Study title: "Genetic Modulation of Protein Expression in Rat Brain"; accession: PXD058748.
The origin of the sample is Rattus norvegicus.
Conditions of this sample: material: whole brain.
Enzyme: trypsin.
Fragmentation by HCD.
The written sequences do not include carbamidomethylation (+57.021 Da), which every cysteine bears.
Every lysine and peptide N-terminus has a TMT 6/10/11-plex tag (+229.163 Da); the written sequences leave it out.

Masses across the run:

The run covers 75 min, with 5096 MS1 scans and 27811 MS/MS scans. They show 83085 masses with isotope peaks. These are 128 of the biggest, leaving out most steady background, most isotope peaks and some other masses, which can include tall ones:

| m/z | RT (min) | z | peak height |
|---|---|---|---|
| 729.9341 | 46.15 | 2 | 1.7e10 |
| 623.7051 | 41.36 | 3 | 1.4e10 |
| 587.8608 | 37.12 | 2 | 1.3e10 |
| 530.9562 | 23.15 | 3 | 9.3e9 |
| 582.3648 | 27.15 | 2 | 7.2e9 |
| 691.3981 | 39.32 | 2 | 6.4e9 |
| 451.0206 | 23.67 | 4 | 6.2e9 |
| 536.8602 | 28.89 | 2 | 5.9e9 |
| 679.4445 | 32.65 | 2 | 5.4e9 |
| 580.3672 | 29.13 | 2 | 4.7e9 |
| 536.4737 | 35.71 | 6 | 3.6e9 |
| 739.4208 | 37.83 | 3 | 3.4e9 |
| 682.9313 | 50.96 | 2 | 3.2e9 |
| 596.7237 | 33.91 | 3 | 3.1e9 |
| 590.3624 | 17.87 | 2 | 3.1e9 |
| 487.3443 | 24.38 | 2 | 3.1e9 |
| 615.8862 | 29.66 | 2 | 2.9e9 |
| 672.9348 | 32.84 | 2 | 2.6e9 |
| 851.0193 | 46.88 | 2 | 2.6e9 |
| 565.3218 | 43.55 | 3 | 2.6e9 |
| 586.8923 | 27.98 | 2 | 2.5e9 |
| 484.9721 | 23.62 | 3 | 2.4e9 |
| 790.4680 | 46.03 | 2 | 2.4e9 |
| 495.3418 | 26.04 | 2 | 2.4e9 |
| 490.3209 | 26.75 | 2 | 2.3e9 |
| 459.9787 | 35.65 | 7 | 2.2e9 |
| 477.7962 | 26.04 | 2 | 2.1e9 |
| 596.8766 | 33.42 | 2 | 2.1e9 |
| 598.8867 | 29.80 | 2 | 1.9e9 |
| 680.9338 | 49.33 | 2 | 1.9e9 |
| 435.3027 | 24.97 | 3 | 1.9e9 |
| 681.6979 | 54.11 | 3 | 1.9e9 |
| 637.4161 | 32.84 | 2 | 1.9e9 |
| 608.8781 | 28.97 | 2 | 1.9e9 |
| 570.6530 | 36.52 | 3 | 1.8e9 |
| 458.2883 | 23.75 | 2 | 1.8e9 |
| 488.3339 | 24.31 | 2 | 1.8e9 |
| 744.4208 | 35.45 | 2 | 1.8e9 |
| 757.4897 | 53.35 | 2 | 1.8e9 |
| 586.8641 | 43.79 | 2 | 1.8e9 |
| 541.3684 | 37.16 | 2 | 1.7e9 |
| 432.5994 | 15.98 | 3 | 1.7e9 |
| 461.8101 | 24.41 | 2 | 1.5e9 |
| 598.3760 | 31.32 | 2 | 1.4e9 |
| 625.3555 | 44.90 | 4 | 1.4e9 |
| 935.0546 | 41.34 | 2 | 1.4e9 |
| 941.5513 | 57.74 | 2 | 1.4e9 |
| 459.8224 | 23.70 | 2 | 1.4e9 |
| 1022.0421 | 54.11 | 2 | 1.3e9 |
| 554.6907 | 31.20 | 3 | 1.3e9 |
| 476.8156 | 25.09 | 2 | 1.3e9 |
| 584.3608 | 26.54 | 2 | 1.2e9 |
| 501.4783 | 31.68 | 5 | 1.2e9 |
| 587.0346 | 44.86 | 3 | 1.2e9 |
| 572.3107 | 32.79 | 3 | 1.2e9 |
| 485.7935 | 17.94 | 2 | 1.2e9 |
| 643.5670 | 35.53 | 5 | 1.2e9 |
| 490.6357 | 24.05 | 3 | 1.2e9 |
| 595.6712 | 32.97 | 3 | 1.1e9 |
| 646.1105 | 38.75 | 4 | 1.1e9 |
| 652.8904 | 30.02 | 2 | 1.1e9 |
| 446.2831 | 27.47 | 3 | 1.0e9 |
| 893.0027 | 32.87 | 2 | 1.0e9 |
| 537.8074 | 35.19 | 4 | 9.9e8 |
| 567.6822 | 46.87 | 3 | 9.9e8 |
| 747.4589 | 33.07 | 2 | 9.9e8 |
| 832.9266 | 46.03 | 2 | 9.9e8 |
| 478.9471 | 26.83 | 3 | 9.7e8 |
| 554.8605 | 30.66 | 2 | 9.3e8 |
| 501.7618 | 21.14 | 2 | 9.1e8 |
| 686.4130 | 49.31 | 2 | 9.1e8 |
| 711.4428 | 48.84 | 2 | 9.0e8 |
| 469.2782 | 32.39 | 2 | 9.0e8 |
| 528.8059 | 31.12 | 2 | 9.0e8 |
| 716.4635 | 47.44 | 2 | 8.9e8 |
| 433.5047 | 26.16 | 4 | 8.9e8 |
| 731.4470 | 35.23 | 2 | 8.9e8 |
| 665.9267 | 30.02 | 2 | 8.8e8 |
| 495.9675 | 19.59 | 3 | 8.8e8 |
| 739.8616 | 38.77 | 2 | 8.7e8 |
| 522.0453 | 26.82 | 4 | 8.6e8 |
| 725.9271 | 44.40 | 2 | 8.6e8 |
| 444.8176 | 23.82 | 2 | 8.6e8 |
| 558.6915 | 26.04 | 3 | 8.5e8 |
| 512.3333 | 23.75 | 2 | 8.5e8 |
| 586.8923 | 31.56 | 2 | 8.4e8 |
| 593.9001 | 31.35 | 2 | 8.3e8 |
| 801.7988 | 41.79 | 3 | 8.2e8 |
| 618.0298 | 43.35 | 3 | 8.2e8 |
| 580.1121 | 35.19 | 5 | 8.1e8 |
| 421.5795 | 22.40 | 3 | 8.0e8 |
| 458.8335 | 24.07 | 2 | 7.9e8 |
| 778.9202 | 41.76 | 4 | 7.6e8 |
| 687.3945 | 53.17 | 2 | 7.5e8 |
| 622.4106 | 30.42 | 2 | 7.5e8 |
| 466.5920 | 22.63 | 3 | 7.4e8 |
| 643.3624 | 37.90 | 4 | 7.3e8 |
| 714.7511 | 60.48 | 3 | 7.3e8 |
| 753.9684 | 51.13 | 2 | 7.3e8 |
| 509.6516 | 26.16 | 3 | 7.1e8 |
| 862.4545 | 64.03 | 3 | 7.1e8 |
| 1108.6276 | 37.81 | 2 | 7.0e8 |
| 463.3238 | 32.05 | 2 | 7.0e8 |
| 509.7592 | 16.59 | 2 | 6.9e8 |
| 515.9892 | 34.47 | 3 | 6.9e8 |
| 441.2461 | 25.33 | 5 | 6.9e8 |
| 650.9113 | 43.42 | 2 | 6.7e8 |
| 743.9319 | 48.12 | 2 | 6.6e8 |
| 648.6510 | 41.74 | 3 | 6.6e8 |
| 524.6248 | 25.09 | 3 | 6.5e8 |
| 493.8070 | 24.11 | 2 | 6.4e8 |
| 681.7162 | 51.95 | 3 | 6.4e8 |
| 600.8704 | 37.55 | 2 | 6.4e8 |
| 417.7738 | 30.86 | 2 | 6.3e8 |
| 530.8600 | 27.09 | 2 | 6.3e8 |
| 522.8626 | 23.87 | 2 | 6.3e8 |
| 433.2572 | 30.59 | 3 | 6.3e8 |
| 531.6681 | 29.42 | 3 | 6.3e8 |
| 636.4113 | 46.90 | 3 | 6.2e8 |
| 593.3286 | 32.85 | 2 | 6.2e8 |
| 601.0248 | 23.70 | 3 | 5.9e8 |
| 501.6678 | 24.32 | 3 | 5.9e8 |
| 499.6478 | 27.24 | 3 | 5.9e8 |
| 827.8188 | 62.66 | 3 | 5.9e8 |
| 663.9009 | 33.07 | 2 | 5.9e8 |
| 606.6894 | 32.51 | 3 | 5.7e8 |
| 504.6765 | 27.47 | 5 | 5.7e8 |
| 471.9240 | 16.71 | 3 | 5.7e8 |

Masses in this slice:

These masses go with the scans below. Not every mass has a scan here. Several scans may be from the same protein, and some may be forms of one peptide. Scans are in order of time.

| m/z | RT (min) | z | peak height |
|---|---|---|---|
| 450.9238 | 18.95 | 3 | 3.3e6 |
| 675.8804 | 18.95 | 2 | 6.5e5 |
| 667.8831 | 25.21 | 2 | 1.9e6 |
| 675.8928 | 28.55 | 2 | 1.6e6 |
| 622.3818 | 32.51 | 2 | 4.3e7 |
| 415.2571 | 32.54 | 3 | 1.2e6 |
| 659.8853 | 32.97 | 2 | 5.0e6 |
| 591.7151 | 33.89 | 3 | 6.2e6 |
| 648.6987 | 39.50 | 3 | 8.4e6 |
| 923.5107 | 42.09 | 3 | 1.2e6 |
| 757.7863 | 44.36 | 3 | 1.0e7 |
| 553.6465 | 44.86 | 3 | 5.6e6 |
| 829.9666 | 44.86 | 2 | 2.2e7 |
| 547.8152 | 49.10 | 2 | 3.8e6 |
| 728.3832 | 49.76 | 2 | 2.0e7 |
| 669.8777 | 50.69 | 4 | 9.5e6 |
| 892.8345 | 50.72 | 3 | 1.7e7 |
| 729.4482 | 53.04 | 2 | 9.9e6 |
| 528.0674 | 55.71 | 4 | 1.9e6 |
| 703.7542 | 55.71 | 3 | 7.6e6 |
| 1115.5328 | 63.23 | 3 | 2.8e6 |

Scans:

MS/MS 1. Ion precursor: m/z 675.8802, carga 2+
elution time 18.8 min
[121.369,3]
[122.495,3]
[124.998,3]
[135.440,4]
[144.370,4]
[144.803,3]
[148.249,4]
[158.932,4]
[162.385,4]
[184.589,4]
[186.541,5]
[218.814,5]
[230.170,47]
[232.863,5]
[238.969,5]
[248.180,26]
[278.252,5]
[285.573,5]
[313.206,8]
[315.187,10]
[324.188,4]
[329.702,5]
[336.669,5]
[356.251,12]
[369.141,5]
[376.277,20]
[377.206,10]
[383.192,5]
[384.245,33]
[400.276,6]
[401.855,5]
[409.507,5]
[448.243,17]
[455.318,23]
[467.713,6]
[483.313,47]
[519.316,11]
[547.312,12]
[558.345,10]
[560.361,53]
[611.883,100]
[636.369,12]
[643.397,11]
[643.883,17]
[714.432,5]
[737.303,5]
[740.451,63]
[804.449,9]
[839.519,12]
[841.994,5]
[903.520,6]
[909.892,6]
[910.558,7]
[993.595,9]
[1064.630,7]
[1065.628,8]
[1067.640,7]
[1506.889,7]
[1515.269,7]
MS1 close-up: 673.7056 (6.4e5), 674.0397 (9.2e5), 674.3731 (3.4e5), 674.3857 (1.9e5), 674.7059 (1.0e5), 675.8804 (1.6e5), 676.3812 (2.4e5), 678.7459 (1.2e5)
Labelled peaks: 230.170 = intact tag, 376.277 = y1, 377.206 = b1, 384.245 = b2-CH4SO, 448.243 = b2, 483.313 = b3-CH4SO, 519.316 = a3, 547.312 = b3, 560.361 = y3, 643.397 = y4-CH4SO, 643.883 = precursor-CH4SO++, 740.451 = y5-CH4SO, 804.449 = y5, 839.519 = y6-CH4SO, 903.520 = y6, 910.558 = y7-CH4SO
Best hit: M[Oxidation]AVPM[Oxidation]PSK
ID confidence: confident, 98%

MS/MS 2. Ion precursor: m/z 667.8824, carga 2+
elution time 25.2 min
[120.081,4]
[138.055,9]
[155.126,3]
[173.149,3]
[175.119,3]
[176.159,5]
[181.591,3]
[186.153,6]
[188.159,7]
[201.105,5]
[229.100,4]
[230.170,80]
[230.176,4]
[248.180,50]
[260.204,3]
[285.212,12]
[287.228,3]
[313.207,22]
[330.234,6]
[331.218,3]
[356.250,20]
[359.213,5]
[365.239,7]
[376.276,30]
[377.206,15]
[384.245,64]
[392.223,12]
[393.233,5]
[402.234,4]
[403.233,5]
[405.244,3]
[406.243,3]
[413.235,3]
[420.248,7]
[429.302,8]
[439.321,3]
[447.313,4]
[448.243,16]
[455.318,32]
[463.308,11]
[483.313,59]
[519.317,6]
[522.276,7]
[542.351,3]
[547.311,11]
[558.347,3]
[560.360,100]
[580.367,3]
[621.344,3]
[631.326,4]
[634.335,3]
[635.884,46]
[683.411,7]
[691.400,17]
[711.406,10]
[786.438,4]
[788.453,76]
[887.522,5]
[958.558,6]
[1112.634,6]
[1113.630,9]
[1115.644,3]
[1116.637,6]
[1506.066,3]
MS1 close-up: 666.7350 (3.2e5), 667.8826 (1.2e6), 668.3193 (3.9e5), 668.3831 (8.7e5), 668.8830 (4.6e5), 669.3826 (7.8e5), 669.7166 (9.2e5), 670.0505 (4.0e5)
Against scan 1, this peptide measures about 16.00 Da lighter. The peaks in common include scan 1's b1, b2, b3, y1 and y3. Moved by the same mass: scan 1's y5 to 788.453, y6 to 887.522.
Labelled peaks: 230.170 = intact tag, 376.276 = y1, 377.206 = b1, 384.245 = b2-CH4SO, 420.248 = a2, 448.243 = b2, 463.308 = y2, 483.313 = b3-CH4SO, 519.317 = a3, 542.351 = y3-H2O, 547.311 = b3, 560.360 = y3, 580.367 = b4-CH4SO, 635.884 = precursor-CH4SO++, 691.400 = y4, 711.406 = b5-CH4SO, 788.453 = y5, 887.522 = y6, 958.558 = y7
Best hit: M[Oxidation]AVPMPSK
ID confidence: confident, 99%

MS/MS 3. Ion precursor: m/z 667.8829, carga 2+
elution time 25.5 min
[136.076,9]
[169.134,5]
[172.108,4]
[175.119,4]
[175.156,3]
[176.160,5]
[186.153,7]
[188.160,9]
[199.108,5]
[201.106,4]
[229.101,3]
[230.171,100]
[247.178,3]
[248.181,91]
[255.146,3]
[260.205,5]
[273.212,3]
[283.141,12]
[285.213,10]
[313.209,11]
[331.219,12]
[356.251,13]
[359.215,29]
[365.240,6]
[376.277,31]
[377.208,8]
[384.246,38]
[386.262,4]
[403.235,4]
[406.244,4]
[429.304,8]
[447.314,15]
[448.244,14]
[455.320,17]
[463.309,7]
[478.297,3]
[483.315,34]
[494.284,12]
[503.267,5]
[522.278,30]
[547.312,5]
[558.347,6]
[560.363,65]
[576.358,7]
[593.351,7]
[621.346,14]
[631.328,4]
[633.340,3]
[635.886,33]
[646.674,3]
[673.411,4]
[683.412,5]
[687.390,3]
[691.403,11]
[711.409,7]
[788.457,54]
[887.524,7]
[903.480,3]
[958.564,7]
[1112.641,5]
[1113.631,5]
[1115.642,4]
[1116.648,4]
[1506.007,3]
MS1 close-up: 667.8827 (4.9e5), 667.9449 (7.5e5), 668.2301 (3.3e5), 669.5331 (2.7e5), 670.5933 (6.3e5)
Same precursor as scan 2 and at about the same time. Shared peaks include scan 2's b3, y1, y2, y3, y4, y5, y6 and y7.
Labelled peaks: 230.171 = intact tag, 376.277 = y1, 377.208 = b1, 384.246 = b2-CH4SO, 448.244 = b2, 463.309 = y2, 483.315 = b3-CH4SO, 547.312 = b3, 560.363 = y3, 635.886 = precursor-CH4SO++, 691.403 = y4, 711.409 = b5-CH4SO, 788.457 = y5, 887.524 = y6, 958.564 = y7
Best hit: M[Oxidation]AVPMPSK
ID confidence: confident, 99%

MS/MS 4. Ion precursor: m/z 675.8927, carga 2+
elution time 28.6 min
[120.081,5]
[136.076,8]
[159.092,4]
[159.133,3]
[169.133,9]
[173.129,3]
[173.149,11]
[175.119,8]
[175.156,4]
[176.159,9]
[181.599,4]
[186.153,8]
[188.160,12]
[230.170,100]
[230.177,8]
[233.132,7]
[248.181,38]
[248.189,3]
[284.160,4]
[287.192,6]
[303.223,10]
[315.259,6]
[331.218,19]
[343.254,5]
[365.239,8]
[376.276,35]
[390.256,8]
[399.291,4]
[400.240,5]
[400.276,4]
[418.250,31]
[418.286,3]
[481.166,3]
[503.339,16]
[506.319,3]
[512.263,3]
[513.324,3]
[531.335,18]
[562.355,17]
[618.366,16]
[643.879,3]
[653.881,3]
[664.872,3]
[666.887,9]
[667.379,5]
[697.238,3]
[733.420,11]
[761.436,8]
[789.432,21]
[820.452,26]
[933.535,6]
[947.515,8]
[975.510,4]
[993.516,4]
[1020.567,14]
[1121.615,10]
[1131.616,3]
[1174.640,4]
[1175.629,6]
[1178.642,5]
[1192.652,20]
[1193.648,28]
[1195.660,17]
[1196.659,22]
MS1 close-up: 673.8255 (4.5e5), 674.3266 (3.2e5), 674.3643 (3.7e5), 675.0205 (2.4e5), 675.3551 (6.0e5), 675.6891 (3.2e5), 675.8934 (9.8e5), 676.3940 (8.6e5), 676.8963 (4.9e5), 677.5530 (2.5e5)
Labelled peaks: 159.092 = immonium W, 230.170 = intact tag, 303.223 = a1, 331.218 = b1, 376.276 = y1, 390.256 = a2, 400.240 = b2-H2O, 418.250 = b2, 503.339 = a3, 513.324 = b3-H2O, 531.335 = b3, 562.355 = y2, 618.366 = b4, 666.887 = precursor-H2O++, 667.379 = precursor-NH3++, 733.420 = y4, 761.436 = a6, 789.432 = b6, 820.452 = y5, 933.535 = y6, 947.515 = a7, 975.510 = b7, 1020.567 = y7
Best hit: TSISGNWK
ID confidence: confident, 98%

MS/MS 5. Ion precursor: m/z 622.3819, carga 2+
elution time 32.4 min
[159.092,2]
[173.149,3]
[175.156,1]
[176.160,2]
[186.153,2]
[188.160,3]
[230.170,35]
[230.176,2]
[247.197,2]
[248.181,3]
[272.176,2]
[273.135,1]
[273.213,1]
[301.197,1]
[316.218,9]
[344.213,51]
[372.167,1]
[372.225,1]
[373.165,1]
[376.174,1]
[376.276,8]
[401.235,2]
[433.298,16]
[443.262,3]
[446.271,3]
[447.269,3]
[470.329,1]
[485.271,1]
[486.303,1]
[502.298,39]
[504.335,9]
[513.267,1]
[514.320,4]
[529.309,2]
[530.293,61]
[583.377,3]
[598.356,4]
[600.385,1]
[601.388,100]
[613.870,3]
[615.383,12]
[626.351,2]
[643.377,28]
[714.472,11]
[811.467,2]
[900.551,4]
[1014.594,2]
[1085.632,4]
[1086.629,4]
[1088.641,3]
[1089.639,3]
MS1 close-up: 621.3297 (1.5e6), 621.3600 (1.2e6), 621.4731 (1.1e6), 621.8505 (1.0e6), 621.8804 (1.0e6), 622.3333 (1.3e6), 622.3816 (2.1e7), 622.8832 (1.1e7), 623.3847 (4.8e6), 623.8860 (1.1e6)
Labelled peaks: 159.092 = immonium W, 230.170 = intact tag, 301.197 = y4++, 316.218 = a1, 344.213 = b1, 376.276 = y1, 433.298 = y2, 502.298 = a2, 504.335 = y3, 513.267 = b2-NH3, 530.293 = b2, 583.377 = y4-H2O, 601.388 = y4, 613.870 = precursor-NH3++, 615.383 = a3, 626.351 = b3-NH3, 643.377 = b3, 714.472 = y5, 811.467 = b5, 900.551 = y6
Best hit: NWIPAGK
ID confidence: confident, 99%

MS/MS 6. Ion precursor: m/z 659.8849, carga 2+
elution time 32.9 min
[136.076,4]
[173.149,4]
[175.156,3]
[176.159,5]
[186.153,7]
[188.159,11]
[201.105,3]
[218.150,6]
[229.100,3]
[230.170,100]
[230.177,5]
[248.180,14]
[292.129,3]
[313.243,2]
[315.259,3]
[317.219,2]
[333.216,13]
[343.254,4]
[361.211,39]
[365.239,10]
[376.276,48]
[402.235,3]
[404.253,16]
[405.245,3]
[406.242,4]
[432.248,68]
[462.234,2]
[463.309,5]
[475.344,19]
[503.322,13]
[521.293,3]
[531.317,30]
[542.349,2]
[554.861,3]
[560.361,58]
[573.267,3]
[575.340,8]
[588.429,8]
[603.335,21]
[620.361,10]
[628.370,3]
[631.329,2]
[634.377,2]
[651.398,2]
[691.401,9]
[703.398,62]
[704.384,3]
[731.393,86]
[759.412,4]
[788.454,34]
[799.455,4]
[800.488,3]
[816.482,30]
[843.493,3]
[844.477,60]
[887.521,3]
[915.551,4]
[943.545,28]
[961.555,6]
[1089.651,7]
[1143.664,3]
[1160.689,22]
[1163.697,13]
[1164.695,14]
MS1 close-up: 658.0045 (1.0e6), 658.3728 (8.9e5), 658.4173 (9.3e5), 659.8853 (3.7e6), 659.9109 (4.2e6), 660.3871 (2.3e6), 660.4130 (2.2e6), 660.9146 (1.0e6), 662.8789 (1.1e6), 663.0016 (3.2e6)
Against scan 2, the neutral mass is about 15.99 Da lighter. The peaks in common include scan 2's y1, y2, y3, y4, y5 and y6. Moved by the same mass: that scan's b1 to 361.211, b2 to 432.248, b3 to 531.317.
Labelled peaks: 230.170 = intact tag, 333.216 = a1, 361.211 = b1, 376.276 = y1, 404.253 = a2, 432.248 = b2, 463.309 = y2, 503.322 = a3, 531.317 = b3, 542.349 = y3-H2O, 560.361 = y3, 628.370 = b4, 691.401 = y4, 759.412 = b5, 788.454 = y5, 887.521 = y6
Best hit: MAVPMPSK
ID confidence: confident, 99%

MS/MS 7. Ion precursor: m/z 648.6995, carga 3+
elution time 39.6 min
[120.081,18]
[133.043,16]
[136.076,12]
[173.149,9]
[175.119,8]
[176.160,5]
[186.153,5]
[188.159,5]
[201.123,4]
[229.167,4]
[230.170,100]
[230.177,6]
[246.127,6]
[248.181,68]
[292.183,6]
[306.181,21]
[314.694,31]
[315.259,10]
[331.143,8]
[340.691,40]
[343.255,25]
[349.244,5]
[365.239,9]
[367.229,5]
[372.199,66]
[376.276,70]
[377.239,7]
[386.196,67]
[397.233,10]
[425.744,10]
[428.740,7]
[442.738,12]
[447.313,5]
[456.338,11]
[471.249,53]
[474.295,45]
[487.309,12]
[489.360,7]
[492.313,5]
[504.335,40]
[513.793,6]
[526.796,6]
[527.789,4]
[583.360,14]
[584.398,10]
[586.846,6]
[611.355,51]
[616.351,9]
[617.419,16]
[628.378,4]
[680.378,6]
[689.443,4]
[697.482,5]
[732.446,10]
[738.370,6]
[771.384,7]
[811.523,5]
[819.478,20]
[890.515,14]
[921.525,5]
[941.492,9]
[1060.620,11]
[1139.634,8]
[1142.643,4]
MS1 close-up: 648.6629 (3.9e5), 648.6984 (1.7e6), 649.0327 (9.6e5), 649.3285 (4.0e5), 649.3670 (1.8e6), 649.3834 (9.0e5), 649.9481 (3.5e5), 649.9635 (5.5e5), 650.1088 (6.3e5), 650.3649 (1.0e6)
Labelled peaks: 133.043 = immonium C(cam), 230.170 = intact tag, 306.181 = b3++, 315.259 = a1, 331.143 = internal CLG, 343.255 = b1, 376.276 = y1, 386.196 = b4++, 442.738 = b5++, 471.249 = b6++, 474.295 = b2, 487.309 = y2-NH3, 504.335 = y2, 527.789 = b7++, 583.360 = a3, 611.355 = b3, 617.419 = y3, 732.446 = y4, 771.384 = b4, 819.478 = y5, 890.515 = y6, 941.492 = b6, 1060.620 = y8
Best hit: IMHCLGLASDIQK
ID confidence: confident, 99%

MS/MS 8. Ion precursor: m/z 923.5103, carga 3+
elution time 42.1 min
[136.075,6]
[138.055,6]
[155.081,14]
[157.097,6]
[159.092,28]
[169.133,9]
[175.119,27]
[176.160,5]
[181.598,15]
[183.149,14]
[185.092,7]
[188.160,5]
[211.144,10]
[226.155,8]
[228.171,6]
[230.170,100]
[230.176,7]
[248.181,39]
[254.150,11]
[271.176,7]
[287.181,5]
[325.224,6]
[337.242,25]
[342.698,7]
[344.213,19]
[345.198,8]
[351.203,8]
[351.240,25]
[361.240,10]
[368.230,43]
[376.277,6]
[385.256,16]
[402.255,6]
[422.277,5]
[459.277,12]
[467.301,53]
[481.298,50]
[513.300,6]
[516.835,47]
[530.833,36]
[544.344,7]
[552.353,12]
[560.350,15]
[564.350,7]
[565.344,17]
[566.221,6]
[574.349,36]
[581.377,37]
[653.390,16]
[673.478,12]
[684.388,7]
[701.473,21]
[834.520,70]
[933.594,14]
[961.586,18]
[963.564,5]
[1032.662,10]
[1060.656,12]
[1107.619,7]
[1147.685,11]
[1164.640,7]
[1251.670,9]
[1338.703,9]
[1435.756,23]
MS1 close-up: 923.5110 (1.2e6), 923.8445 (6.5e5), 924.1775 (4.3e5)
Labelled peaks: 136.075 = immonium Y, 155.081 = internal PG, 157.097 = internal GV, 159.092 = immonium W, 175.119 = y1, 183.149 = internal PL-CO, 185.092 = internal PS, 211.144 = internal PL, 230.170 = intact tag, 254.150 = internal PGV, 271.176 = y2-NH3, 344.213 = b1, 351.203 = internal PGVP, 351.240 = b2++, 368.230 = y3-NH3, 385.256 = y3, 467.301 = y4-NH3, 481.298 = b4++, 530.833 = b5++, 564.350 = y5-NH3, 565.344 = b6-H2O++, 574.349 = b6++, 581.377 = y5, 673.478 = a2, 701.473 = b2, 834.520 = y8, 933.594 = a4, 961.586 = b4, 963.564 = y9, 1032.662 = a5, 1060.656 = b5, 1107.619 = y11, 1147.685 = b6, 1164.640 = y12, 1251.670 = y13, 1338.703 = y14, 1435.756 = y15
Best hit: NKPYVSWPSSGGSEPGVPVPLR
ID confidence: confident, 99%

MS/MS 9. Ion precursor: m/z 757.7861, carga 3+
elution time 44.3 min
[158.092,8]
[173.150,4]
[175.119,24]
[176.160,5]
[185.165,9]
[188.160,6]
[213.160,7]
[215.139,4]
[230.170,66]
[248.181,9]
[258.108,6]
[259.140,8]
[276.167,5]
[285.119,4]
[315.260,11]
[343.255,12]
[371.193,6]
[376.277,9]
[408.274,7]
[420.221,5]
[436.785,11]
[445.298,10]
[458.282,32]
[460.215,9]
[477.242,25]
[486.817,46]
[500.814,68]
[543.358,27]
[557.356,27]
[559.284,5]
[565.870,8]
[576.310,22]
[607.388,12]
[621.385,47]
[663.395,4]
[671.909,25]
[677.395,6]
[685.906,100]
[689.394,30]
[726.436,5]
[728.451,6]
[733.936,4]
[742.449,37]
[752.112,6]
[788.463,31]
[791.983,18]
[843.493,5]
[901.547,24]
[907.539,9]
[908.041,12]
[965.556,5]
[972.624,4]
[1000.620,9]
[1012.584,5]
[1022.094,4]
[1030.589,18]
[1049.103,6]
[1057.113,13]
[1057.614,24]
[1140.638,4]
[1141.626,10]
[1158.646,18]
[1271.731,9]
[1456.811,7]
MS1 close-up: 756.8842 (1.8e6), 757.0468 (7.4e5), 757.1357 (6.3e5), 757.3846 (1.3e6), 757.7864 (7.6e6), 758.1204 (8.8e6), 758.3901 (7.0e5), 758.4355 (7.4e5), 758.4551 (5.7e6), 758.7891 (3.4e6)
Labelled peaks: 158.092 = y1-NH3, 175.119 = y1, 185.165 = internal IV-CO, 213.160 = internal IV, 230.170 = intact tag, 258.108 = internal QE, 259.140 = y2-NH3, 276.167 = y2, 315.260 = a1, 343.255 = b1, 371.193 = internal IQE, 408.274 = b3++, 420.221 = y4, 436.785 = b4++, 458.282 = b2, 460.215 = y5-NH3, 477.242 = y5, 500.814 = b5++, 557.356 = b6++, 559.284 = y6-NH3, 576.310 = y6, 621.385 = b7++, 677.395 = b8-NH3++, 685.906 = b8++, 689.394 = y7, 733.936 = b9-NH3++, 742.449 = b9++, 752.112 = precursor-NH3+++, 788.463 = y8, 791.983 = b10++, 901.547 = y9, 907.539 = y15++, 908.041 = y15++ 13C, 972.624 = a5, 1000.620 = b5, 1012.584 = y10-H2O, 1030.589 = y10, 1140.638 = y11-H2O, 1141.626 = y11-NH3, 1158.646 = y11, 1271.731 = y12, 1456.811 = y14
Best hit: LDKGQIQEIVLVGGSTR
ID confidence: confident, 99%

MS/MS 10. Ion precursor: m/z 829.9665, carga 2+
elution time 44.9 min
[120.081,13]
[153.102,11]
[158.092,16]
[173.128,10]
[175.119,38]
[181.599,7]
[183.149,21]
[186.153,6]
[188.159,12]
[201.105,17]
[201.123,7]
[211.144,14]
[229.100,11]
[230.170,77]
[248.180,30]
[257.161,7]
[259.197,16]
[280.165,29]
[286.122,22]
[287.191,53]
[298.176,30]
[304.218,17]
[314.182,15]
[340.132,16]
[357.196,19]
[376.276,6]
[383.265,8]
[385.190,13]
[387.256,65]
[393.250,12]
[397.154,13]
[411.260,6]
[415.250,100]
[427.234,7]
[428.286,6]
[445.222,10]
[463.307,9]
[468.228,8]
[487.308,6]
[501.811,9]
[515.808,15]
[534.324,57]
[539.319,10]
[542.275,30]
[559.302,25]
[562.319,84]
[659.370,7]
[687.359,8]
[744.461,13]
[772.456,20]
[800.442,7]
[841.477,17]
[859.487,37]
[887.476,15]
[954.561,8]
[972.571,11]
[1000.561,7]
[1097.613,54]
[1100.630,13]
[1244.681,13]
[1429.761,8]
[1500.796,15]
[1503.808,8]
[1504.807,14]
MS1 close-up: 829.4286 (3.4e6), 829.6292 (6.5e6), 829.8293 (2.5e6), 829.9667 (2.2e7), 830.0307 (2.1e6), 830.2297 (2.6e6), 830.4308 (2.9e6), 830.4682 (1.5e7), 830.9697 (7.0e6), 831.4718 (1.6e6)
Labelled peaks: 120.081 = immonium F, 158.092 = y1-NH3, 173.128 = internal LS-CO, 175.119 = y1, 183.149 = internal PL-CO, 201.105 = internal PM-CO, 201.123 = internal LS, 211.144 = internal PL, 229.100 = internal PM, 230.170 = intact tag, 257.161 = y2-NH3, 259.197 = a1, 280.165 = internal PLS-H2O, 286.122 = internal PMG, 287.191 = b1, 298.176 = internal PLS, 314.182 = y3-NH3, 385.190 = internal PMGV, 387.256 = a2, 411.260 = internal PLSI, 415.250 = b2, 445.222 = y4-NH3, 534.324 = a3, 539.319 = internal PLSIQ, 542.275 = y5-NH3, 559.302 = y5, 562.319 = b3, 659.370 = b4, 687.359 = y6, 744.461 = a5, 772.456 = b5, 800.442 = y7, 841.477 = b6-H2O, 859.487 = b6, 887.476 = y8, 954.561 = b7-H2O, 972.571 = b7, 1000.561 = y9, 1097.613 = y10, 1100.630 = b8, 1244.681 = y11
Best hit: GQFPLSIQPMGVR
ID confidence: confident, 99%

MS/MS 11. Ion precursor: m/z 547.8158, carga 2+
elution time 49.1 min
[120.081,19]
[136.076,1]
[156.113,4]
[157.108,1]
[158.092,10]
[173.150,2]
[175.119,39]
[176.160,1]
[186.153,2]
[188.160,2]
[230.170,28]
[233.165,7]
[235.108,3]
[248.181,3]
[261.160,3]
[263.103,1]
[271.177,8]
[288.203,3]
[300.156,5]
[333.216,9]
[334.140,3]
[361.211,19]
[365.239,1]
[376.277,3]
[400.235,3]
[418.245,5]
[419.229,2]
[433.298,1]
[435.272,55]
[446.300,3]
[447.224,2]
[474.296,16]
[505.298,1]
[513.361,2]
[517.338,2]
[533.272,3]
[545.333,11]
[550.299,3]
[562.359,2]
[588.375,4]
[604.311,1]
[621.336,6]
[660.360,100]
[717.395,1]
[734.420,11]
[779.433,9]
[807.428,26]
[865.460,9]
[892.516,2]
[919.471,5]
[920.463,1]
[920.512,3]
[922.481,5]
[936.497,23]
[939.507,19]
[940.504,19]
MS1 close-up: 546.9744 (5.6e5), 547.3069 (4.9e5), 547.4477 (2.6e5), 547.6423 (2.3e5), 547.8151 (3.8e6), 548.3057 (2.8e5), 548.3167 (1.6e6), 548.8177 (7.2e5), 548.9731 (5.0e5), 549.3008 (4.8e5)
Labelled peaks: 120.081 = immonium F, 157.108 = y1-H2O, 158.092 = y1-NH3, 175.119 = y1, 230.170 = intact tag, 233.165 = internal FL-CO, 235.108 = internal DF-CO, 261.160 = internal FL, 263.103 = internal DF, 271.177 = y2-NH3, 288.203 = y2, 300.156 = internal LAD, 333.216 = a1, 334.140 = internal ADF, 361.211 = b1, 418.245 = y3-NH3, 435.272 = y3, 446.300 = a2, 447.224 = internal LADF, 474.296 = b2, 517.338 = a3, 533.272 = y4-NH3, 545.333 = b3, 550.299 = y4, 604.311 = y5-NH3, 621.336 = y5, 660.360 = b4, 717.395 = y6-NH3, 734.420 = y6, 779.433 = a5, 807.428 = b5, 892.516 = a6, 920.512 = b6
Best hit: MLADFLR
ID confidence: confident, 99%

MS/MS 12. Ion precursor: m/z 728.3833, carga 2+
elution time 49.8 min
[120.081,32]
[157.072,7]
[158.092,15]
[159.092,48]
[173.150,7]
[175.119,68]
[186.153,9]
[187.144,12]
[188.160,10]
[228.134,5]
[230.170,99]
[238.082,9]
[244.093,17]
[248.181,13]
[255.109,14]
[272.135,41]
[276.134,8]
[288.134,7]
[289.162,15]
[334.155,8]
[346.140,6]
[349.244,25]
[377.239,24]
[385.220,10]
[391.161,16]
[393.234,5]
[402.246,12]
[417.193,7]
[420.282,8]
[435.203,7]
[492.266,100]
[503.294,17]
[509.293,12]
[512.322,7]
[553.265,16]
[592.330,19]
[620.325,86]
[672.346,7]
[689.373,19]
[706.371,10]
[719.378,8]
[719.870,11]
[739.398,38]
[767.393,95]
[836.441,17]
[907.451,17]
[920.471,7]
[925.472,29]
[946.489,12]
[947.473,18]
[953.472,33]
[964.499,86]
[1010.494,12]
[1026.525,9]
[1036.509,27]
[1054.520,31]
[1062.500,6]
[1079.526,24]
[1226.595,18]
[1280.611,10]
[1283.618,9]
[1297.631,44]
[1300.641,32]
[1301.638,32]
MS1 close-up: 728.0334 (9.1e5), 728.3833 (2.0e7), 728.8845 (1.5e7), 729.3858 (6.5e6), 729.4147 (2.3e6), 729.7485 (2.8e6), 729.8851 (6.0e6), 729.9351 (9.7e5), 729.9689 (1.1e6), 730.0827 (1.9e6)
Labelled peaks: 120.081 = immonium F, 158.092 = y1-NH3, 159.092 = immonium W, 175.119 = y1, 228.134 = internal IN, 230.170 = intact tag, 244.093 = internal DQ, 272.135 = y2-NH3, 276.134 = internal QF, 288.134 = internal WT, 289.162 = y2, 334.155 = internal FW, 349.244 = a1, 377.239 = b1, 385.220 = y3-NH3, 391.161 = internal DQF, 402.246 = y3, 417.193 = internal FWT-H2O, 435.203 = internal FWT, 492.266 = b2, 503.294 = y4, 592.330 = a3, 620.325 = b3, 672.346 = y5-NH3, 689.373 = y5, 719.378 = precursor-H2O++, 719.870 = precursor-NH3++, 739.398 = a4, 767.393 = b4, 836.441 = y6, 925.472 = a5, 946.489 = y7-H2O, 947.473 = y7-NH3, 953.472 = b5, 964.499 = y7, 1026.525 = a6, 1036.509 = b6-H2O, 1054.520 = b6, 1062.500 = y8-NH3, 1079.526 = y8
Best hit: FDQFWTINR
ID confidence: confident, 99%

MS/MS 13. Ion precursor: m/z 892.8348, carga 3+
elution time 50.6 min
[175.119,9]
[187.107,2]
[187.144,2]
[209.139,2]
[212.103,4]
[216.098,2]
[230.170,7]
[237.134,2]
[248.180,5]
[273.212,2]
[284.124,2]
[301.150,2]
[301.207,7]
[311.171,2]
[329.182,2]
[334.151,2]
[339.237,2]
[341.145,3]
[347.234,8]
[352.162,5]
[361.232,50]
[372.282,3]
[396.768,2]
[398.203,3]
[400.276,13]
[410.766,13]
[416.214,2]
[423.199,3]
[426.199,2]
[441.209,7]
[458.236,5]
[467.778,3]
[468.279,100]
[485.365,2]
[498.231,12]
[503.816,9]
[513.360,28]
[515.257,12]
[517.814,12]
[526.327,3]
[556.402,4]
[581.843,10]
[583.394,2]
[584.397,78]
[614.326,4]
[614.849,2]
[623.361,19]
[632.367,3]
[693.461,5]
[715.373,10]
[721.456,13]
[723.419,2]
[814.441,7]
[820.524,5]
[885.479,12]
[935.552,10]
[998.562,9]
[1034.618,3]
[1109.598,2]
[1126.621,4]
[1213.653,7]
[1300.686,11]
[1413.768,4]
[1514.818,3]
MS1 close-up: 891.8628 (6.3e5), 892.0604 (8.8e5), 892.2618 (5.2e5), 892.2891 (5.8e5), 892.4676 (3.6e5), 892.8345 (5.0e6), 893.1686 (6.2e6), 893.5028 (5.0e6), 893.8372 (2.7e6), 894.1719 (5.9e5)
Labelled peaks: 175.119 = y1, 209.139 = internal HV-CO, 212.103 = internal GPG, 216.098 = internal SQ, 230.170 = intact tag, 237.134 = internal HV, 273.212 = a1, 284.124 = internal PGE, 301.207 = b1, 311.171 = internal VGPG, 329.182 = internal VQT, 341.145 = internal GPGE, 352.162 = internal HVD, 361.232 = b5++, 372.282 = a2, 400.276 = b2, 410.766 = b6++, 416.214 = internal LSSQ, 423.199 = internal AHVD, 441.209 = y4-NH3, 458.236 = y4, 468.279 = b7++, 485.365 = a3, 498.231 = y5-NH3, 513.360 = b3, 515.257 = y5, 517.814 = b8++, 556.402 = a4, 581.843 = b9++, 584.397 = b4, 614.326 = y6, 623.361 = b10-H2O++, 632.367 = b10++, 693.461 = a5, 715.373 = y7, 721.456 = b5, 723.419 = b12-H2O++, 814.441 = y8, 820.524 = b6, 885.479 = y9, 935.552 = b7, 998.562 = y10, 1034.618 = b8, 1109.598 = y11-NH3, 1126.621 = y11, 1213.653 = y12, 1300.686 = y13, 1413.768 = y14, 1514.818 = y15
Best hit: AVLAHVDVQTLSSQLAVTVGPGER
ID confidence: confident, 99%

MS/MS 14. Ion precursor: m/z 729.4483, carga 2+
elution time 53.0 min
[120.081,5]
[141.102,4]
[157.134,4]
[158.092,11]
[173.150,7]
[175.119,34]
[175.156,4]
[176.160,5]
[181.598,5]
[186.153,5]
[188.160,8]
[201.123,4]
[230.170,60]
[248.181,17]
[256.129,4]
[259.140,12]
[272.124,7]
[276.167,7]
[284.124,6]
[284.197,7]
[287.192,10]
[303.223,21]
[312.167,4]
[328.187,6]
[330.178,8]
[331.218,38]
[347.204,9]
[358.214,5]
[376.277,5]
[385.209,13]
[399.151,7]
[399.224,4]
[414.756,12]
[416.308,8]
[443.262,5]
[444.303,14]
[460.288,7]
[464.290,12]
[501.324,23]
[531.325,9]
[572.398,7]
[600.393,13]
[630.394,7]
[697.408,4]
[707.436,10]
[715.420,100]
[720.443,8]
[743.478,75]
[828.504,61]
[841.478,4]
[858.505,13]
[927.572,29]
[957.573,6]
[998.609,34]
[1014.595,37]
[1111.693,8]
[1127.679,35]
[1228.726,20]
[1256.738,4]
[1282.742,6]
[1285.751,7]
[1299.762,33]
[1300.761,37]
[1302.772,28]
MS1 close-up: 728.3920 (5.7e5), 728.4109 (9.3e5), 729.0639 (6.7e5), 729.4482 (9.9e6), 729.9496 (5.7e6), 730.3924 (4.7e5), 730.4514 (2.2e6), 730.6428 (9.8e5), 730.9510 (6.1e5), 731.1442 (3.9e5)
Labelled peaks: 158.092 = y1-NH3, 175.119 = y1, 230.170 = intact tag, 259.140 = y2-NH3, 272.124 = internal GVD, 276.167 = y2, 284.197 = internal LVA, 303.223 = a1, 328.187 = internal VDL, 330.178 = y3-NH3, 331.218 = b1, 347.204 = y3, 385.209 = internal LGVD, 399.224 = internal DLVA, 416.308 = a2, 443.262 = y4-NH3, 444.303 = b2, 460.288 = y4, 501.324 = b3, 531.325 = y5, 572.398 = a4, 600.393 = b4, 630.394 = y6, 697.408 = b5-H2O, 715.420 = b5, 720.443 = precursor-H2O++, 743.478 = y7, 828.504 = b6, 841.478 = y8-NH3, 858.505 = y8, 927.572 = b7, 957.573 = y9, 998.609 = b8, 1014.595 = y10, 1111.693 = b9, 1127.679 = y11
Best hit: TLGVDLVALATR
ID confidence: confident, 99%

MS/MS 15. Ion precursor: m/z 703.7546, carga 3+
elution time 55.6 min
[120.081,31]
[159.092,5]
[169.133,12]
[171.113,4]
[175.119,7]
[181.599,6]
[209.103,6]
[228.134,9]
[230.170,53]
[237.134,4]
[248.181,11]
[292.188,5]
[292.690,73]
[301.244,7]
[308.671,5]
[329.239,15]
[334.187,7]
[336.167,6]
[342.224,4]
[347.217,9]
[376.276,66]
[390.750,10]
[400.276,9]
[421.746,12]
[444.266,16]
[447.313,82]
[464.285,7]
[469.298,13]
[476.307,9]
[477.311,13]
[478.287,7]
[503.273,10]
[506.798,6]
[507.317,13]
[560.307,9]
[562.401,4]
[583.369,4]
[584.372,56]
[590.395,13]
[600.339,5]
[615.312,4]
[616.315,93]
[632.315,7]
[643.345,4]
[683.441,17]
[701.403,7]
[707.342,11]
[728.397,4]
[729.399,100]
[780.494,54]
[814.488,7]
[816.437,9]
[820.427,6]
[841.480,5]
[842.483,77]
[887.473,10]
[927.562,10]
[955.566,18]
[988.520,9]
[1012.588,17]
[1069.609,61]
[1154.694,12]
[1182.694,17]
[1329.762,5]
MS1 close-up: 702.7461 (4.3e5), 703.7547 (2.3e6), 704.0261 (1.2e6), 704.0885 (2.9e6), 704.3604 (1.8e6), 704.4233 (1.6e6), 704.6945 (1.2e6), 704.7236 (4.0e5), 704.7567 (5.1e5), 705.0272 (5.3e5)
Labelled peaks: 120.081 = immonium F, 171.113 = internal LG, 209.103 = internal HA, 228.134 = internal LGG, 230.170 = intact tag, 237.134 = internal VH, 292.690 = y3++, 301.244 = a1, 329.239 = b1, 334.187 = internal PVH, 342.224 = y4++, 376.276 = y1, 390.750 = y5++, 444.266 = b2, 447.313 = y2, 464.285 = y6++, 584.372 = y3, 616.315 = b4, 683.441 = y4, 701.403 = a5, 729.399 = b5, 780.494 = y5, 814.488 = a6, 842.483 = b6, 927.562 = y6, 955.566 = b7, 1012.588 = b8, 1069.609 = b9, 1154.694 = y9, 1182.694 = b10, 1329.762 = b11
Best hit: VDGDIILGGLFPVHAK
ID confidence: confident, 99%
Likely also present: AVCM[Oxidation]LSNTTAIAEAWAR, 3+, precursor 704.03. Ions: 175.119 = y1, 400.276 = b2, 503.273 = y4, 560.307 = b3, 632.315 = y5, 707.342 = b4, 816.437 = y7, 820.427 = b5, 887.473 = y8, 988.520 = y9

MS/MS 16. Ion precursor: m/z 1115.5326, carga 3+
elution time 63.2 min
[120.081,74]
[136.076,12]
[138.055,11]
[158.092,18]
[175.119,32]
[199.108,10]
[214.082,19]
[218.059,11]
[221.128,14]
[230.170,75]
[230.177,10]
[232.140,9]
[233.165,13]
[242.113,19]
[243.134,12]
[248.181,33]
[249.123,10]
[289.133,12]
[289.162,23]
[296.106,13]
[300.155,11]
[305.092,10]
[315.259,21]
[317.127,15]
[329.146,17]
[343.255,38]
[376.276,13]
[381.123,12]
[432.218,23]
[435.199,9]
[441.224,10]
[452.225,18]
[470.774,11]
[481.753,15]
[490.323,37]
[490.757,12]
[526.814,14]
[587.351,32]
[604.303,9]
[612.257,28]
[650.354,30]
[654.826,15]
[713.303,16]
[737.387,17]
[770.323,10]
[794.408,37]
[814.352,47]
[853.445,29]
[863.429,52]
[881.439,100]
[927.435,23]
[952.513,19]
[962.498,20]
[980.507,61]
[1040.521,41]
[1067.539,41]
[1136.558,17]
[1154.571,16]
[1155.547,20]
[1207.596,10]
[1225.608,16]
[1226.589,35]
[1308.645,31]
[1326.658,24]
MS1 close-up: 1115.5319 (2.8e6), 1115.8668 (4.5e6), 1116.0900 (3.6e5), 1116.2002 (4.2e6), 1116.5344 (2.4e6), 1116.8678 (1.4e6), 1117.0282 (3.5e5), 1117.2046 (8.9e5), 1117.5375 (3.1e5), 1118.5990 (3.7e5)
Labelled peaks: 120.081 = immonium F, 136.076 = immonium Y, 158.092 = y1-NH3, 175.119 = y1, 218.059 = internal CG, 221.128 = internal TF-CO, 230.170 = intact tag, 232.140 = y2, 243.134 = internal LE, 249.123 = internal TF, 289.162 = y3, 300.155 = internal ADL, 305.092 = internal CSG, 315.259 = a1, 317.127 = internal CGV, 343.255 = b1, 381.123 = internal CYG, 435.199 = y4-NH3, 452.225 = y4, 490.323 = b2, 612.257 = y5, 650.354 = b3, 713.303 = y6, 737.387 = b4, 794.408 = b5, 814.352 = y7, 853.445 = a6, 863.429 = b6-H2O, 881.439 = b6, 927.435 = y8, 952.513 = a7, 962.498 = b7-H2O, 980.507 = b7, 1040.521 = y9, 1067.539 = b8, 1136.558 = b9-H2O, 1154.571 = b9, 1155.547 = y10, 1207.596 = b10-H2O, 1225.608 = b10, 1226.589 = y11, 1308.645 = b11-H2O, 1326.658 = b11
Best hit: LFCSGSVSSATFLESCGVADLITTCYGGR
ID confidence: confident, 99%

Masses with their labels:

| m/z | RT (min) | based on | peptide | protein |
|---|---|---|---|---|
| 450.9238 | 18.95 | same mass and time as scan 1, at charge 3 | M[Oxidation]AVPM[Oxidation]PSK | Dip2c |
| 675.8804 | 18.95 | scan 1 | M[Oxidation]AVPM[Oxidation]PSK | Dip2c |
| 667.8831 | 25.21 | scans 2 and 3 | M[Oxidation]AVPMPSK | Dip2c |
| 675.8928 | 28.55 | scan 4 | TSISGNWK | Syn2 (or a close relative) |
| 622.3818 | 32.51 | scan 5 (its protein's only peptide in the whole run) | NWIPAGK | Homer3 (rests on one peptide) |
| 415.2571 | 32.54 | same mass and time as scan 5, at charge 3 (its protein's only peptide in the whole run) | NWIPAGK | Homer3 (rests on one peptide) |
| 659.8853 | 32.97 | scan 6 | MAVPMPSK | Dip2c |
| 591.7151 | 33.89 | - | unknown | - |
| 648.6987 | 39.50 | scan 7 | IMHCLGLASDIQK | Blvra |
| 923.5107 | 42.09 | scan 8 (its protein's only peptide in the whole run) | NKPYVSWPSSGGSEPGVPVPLR | Cdc42bpb (rests on one peptide) |
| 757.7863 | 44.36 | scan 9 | LDKGQIQEIVLVGGSTR | Hspa2 |
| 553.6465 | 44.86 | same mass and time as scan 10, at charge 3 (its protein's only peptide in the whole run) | GQFPLSIQPMGVR | Cp (rests on one peptide) |
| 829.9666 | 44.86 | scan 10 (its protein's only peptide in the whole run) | GQFPLSIQPMGVR | Cp (rests on one peptide) |
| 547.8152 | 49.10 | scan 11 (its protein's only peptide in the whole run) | MLADFLR | Regulation of nuclear pre-mRNA domain-containing protein 1A (A6J2K6) (rests on one peptide) |
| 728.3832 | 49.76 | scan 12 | FDQFWTINR | Atg5 |
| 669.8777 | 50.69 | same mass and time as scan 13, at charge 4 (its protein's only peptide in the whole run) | AVLAHVDVQTLSSQLAVTVGPGER | Igsf8 (rests on one peptide) |
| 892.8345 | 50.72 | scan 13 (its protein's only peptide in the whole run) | AVLAHVDVQTLSSQLAVTVGPGER | Igsf8 (rests on one peptide) |
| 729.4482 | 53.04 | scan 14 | TLGVDLVALATR | Cad |
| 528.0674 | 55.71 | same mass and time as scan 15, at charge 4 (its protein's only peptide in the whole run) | VDGDIILGGLFPVHAK | Grm8 (rests on one peptide) |
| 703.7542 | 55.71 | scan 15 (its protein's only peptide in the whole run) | VDGDIILGGLFPVHAK | Grm8 (rests on one peptide) |
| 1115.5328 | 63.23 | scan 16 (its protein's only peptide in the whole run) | LFCSGSVSSATFLESCGVADLITTCYGGR | Gpd1 (rests on one peptide) |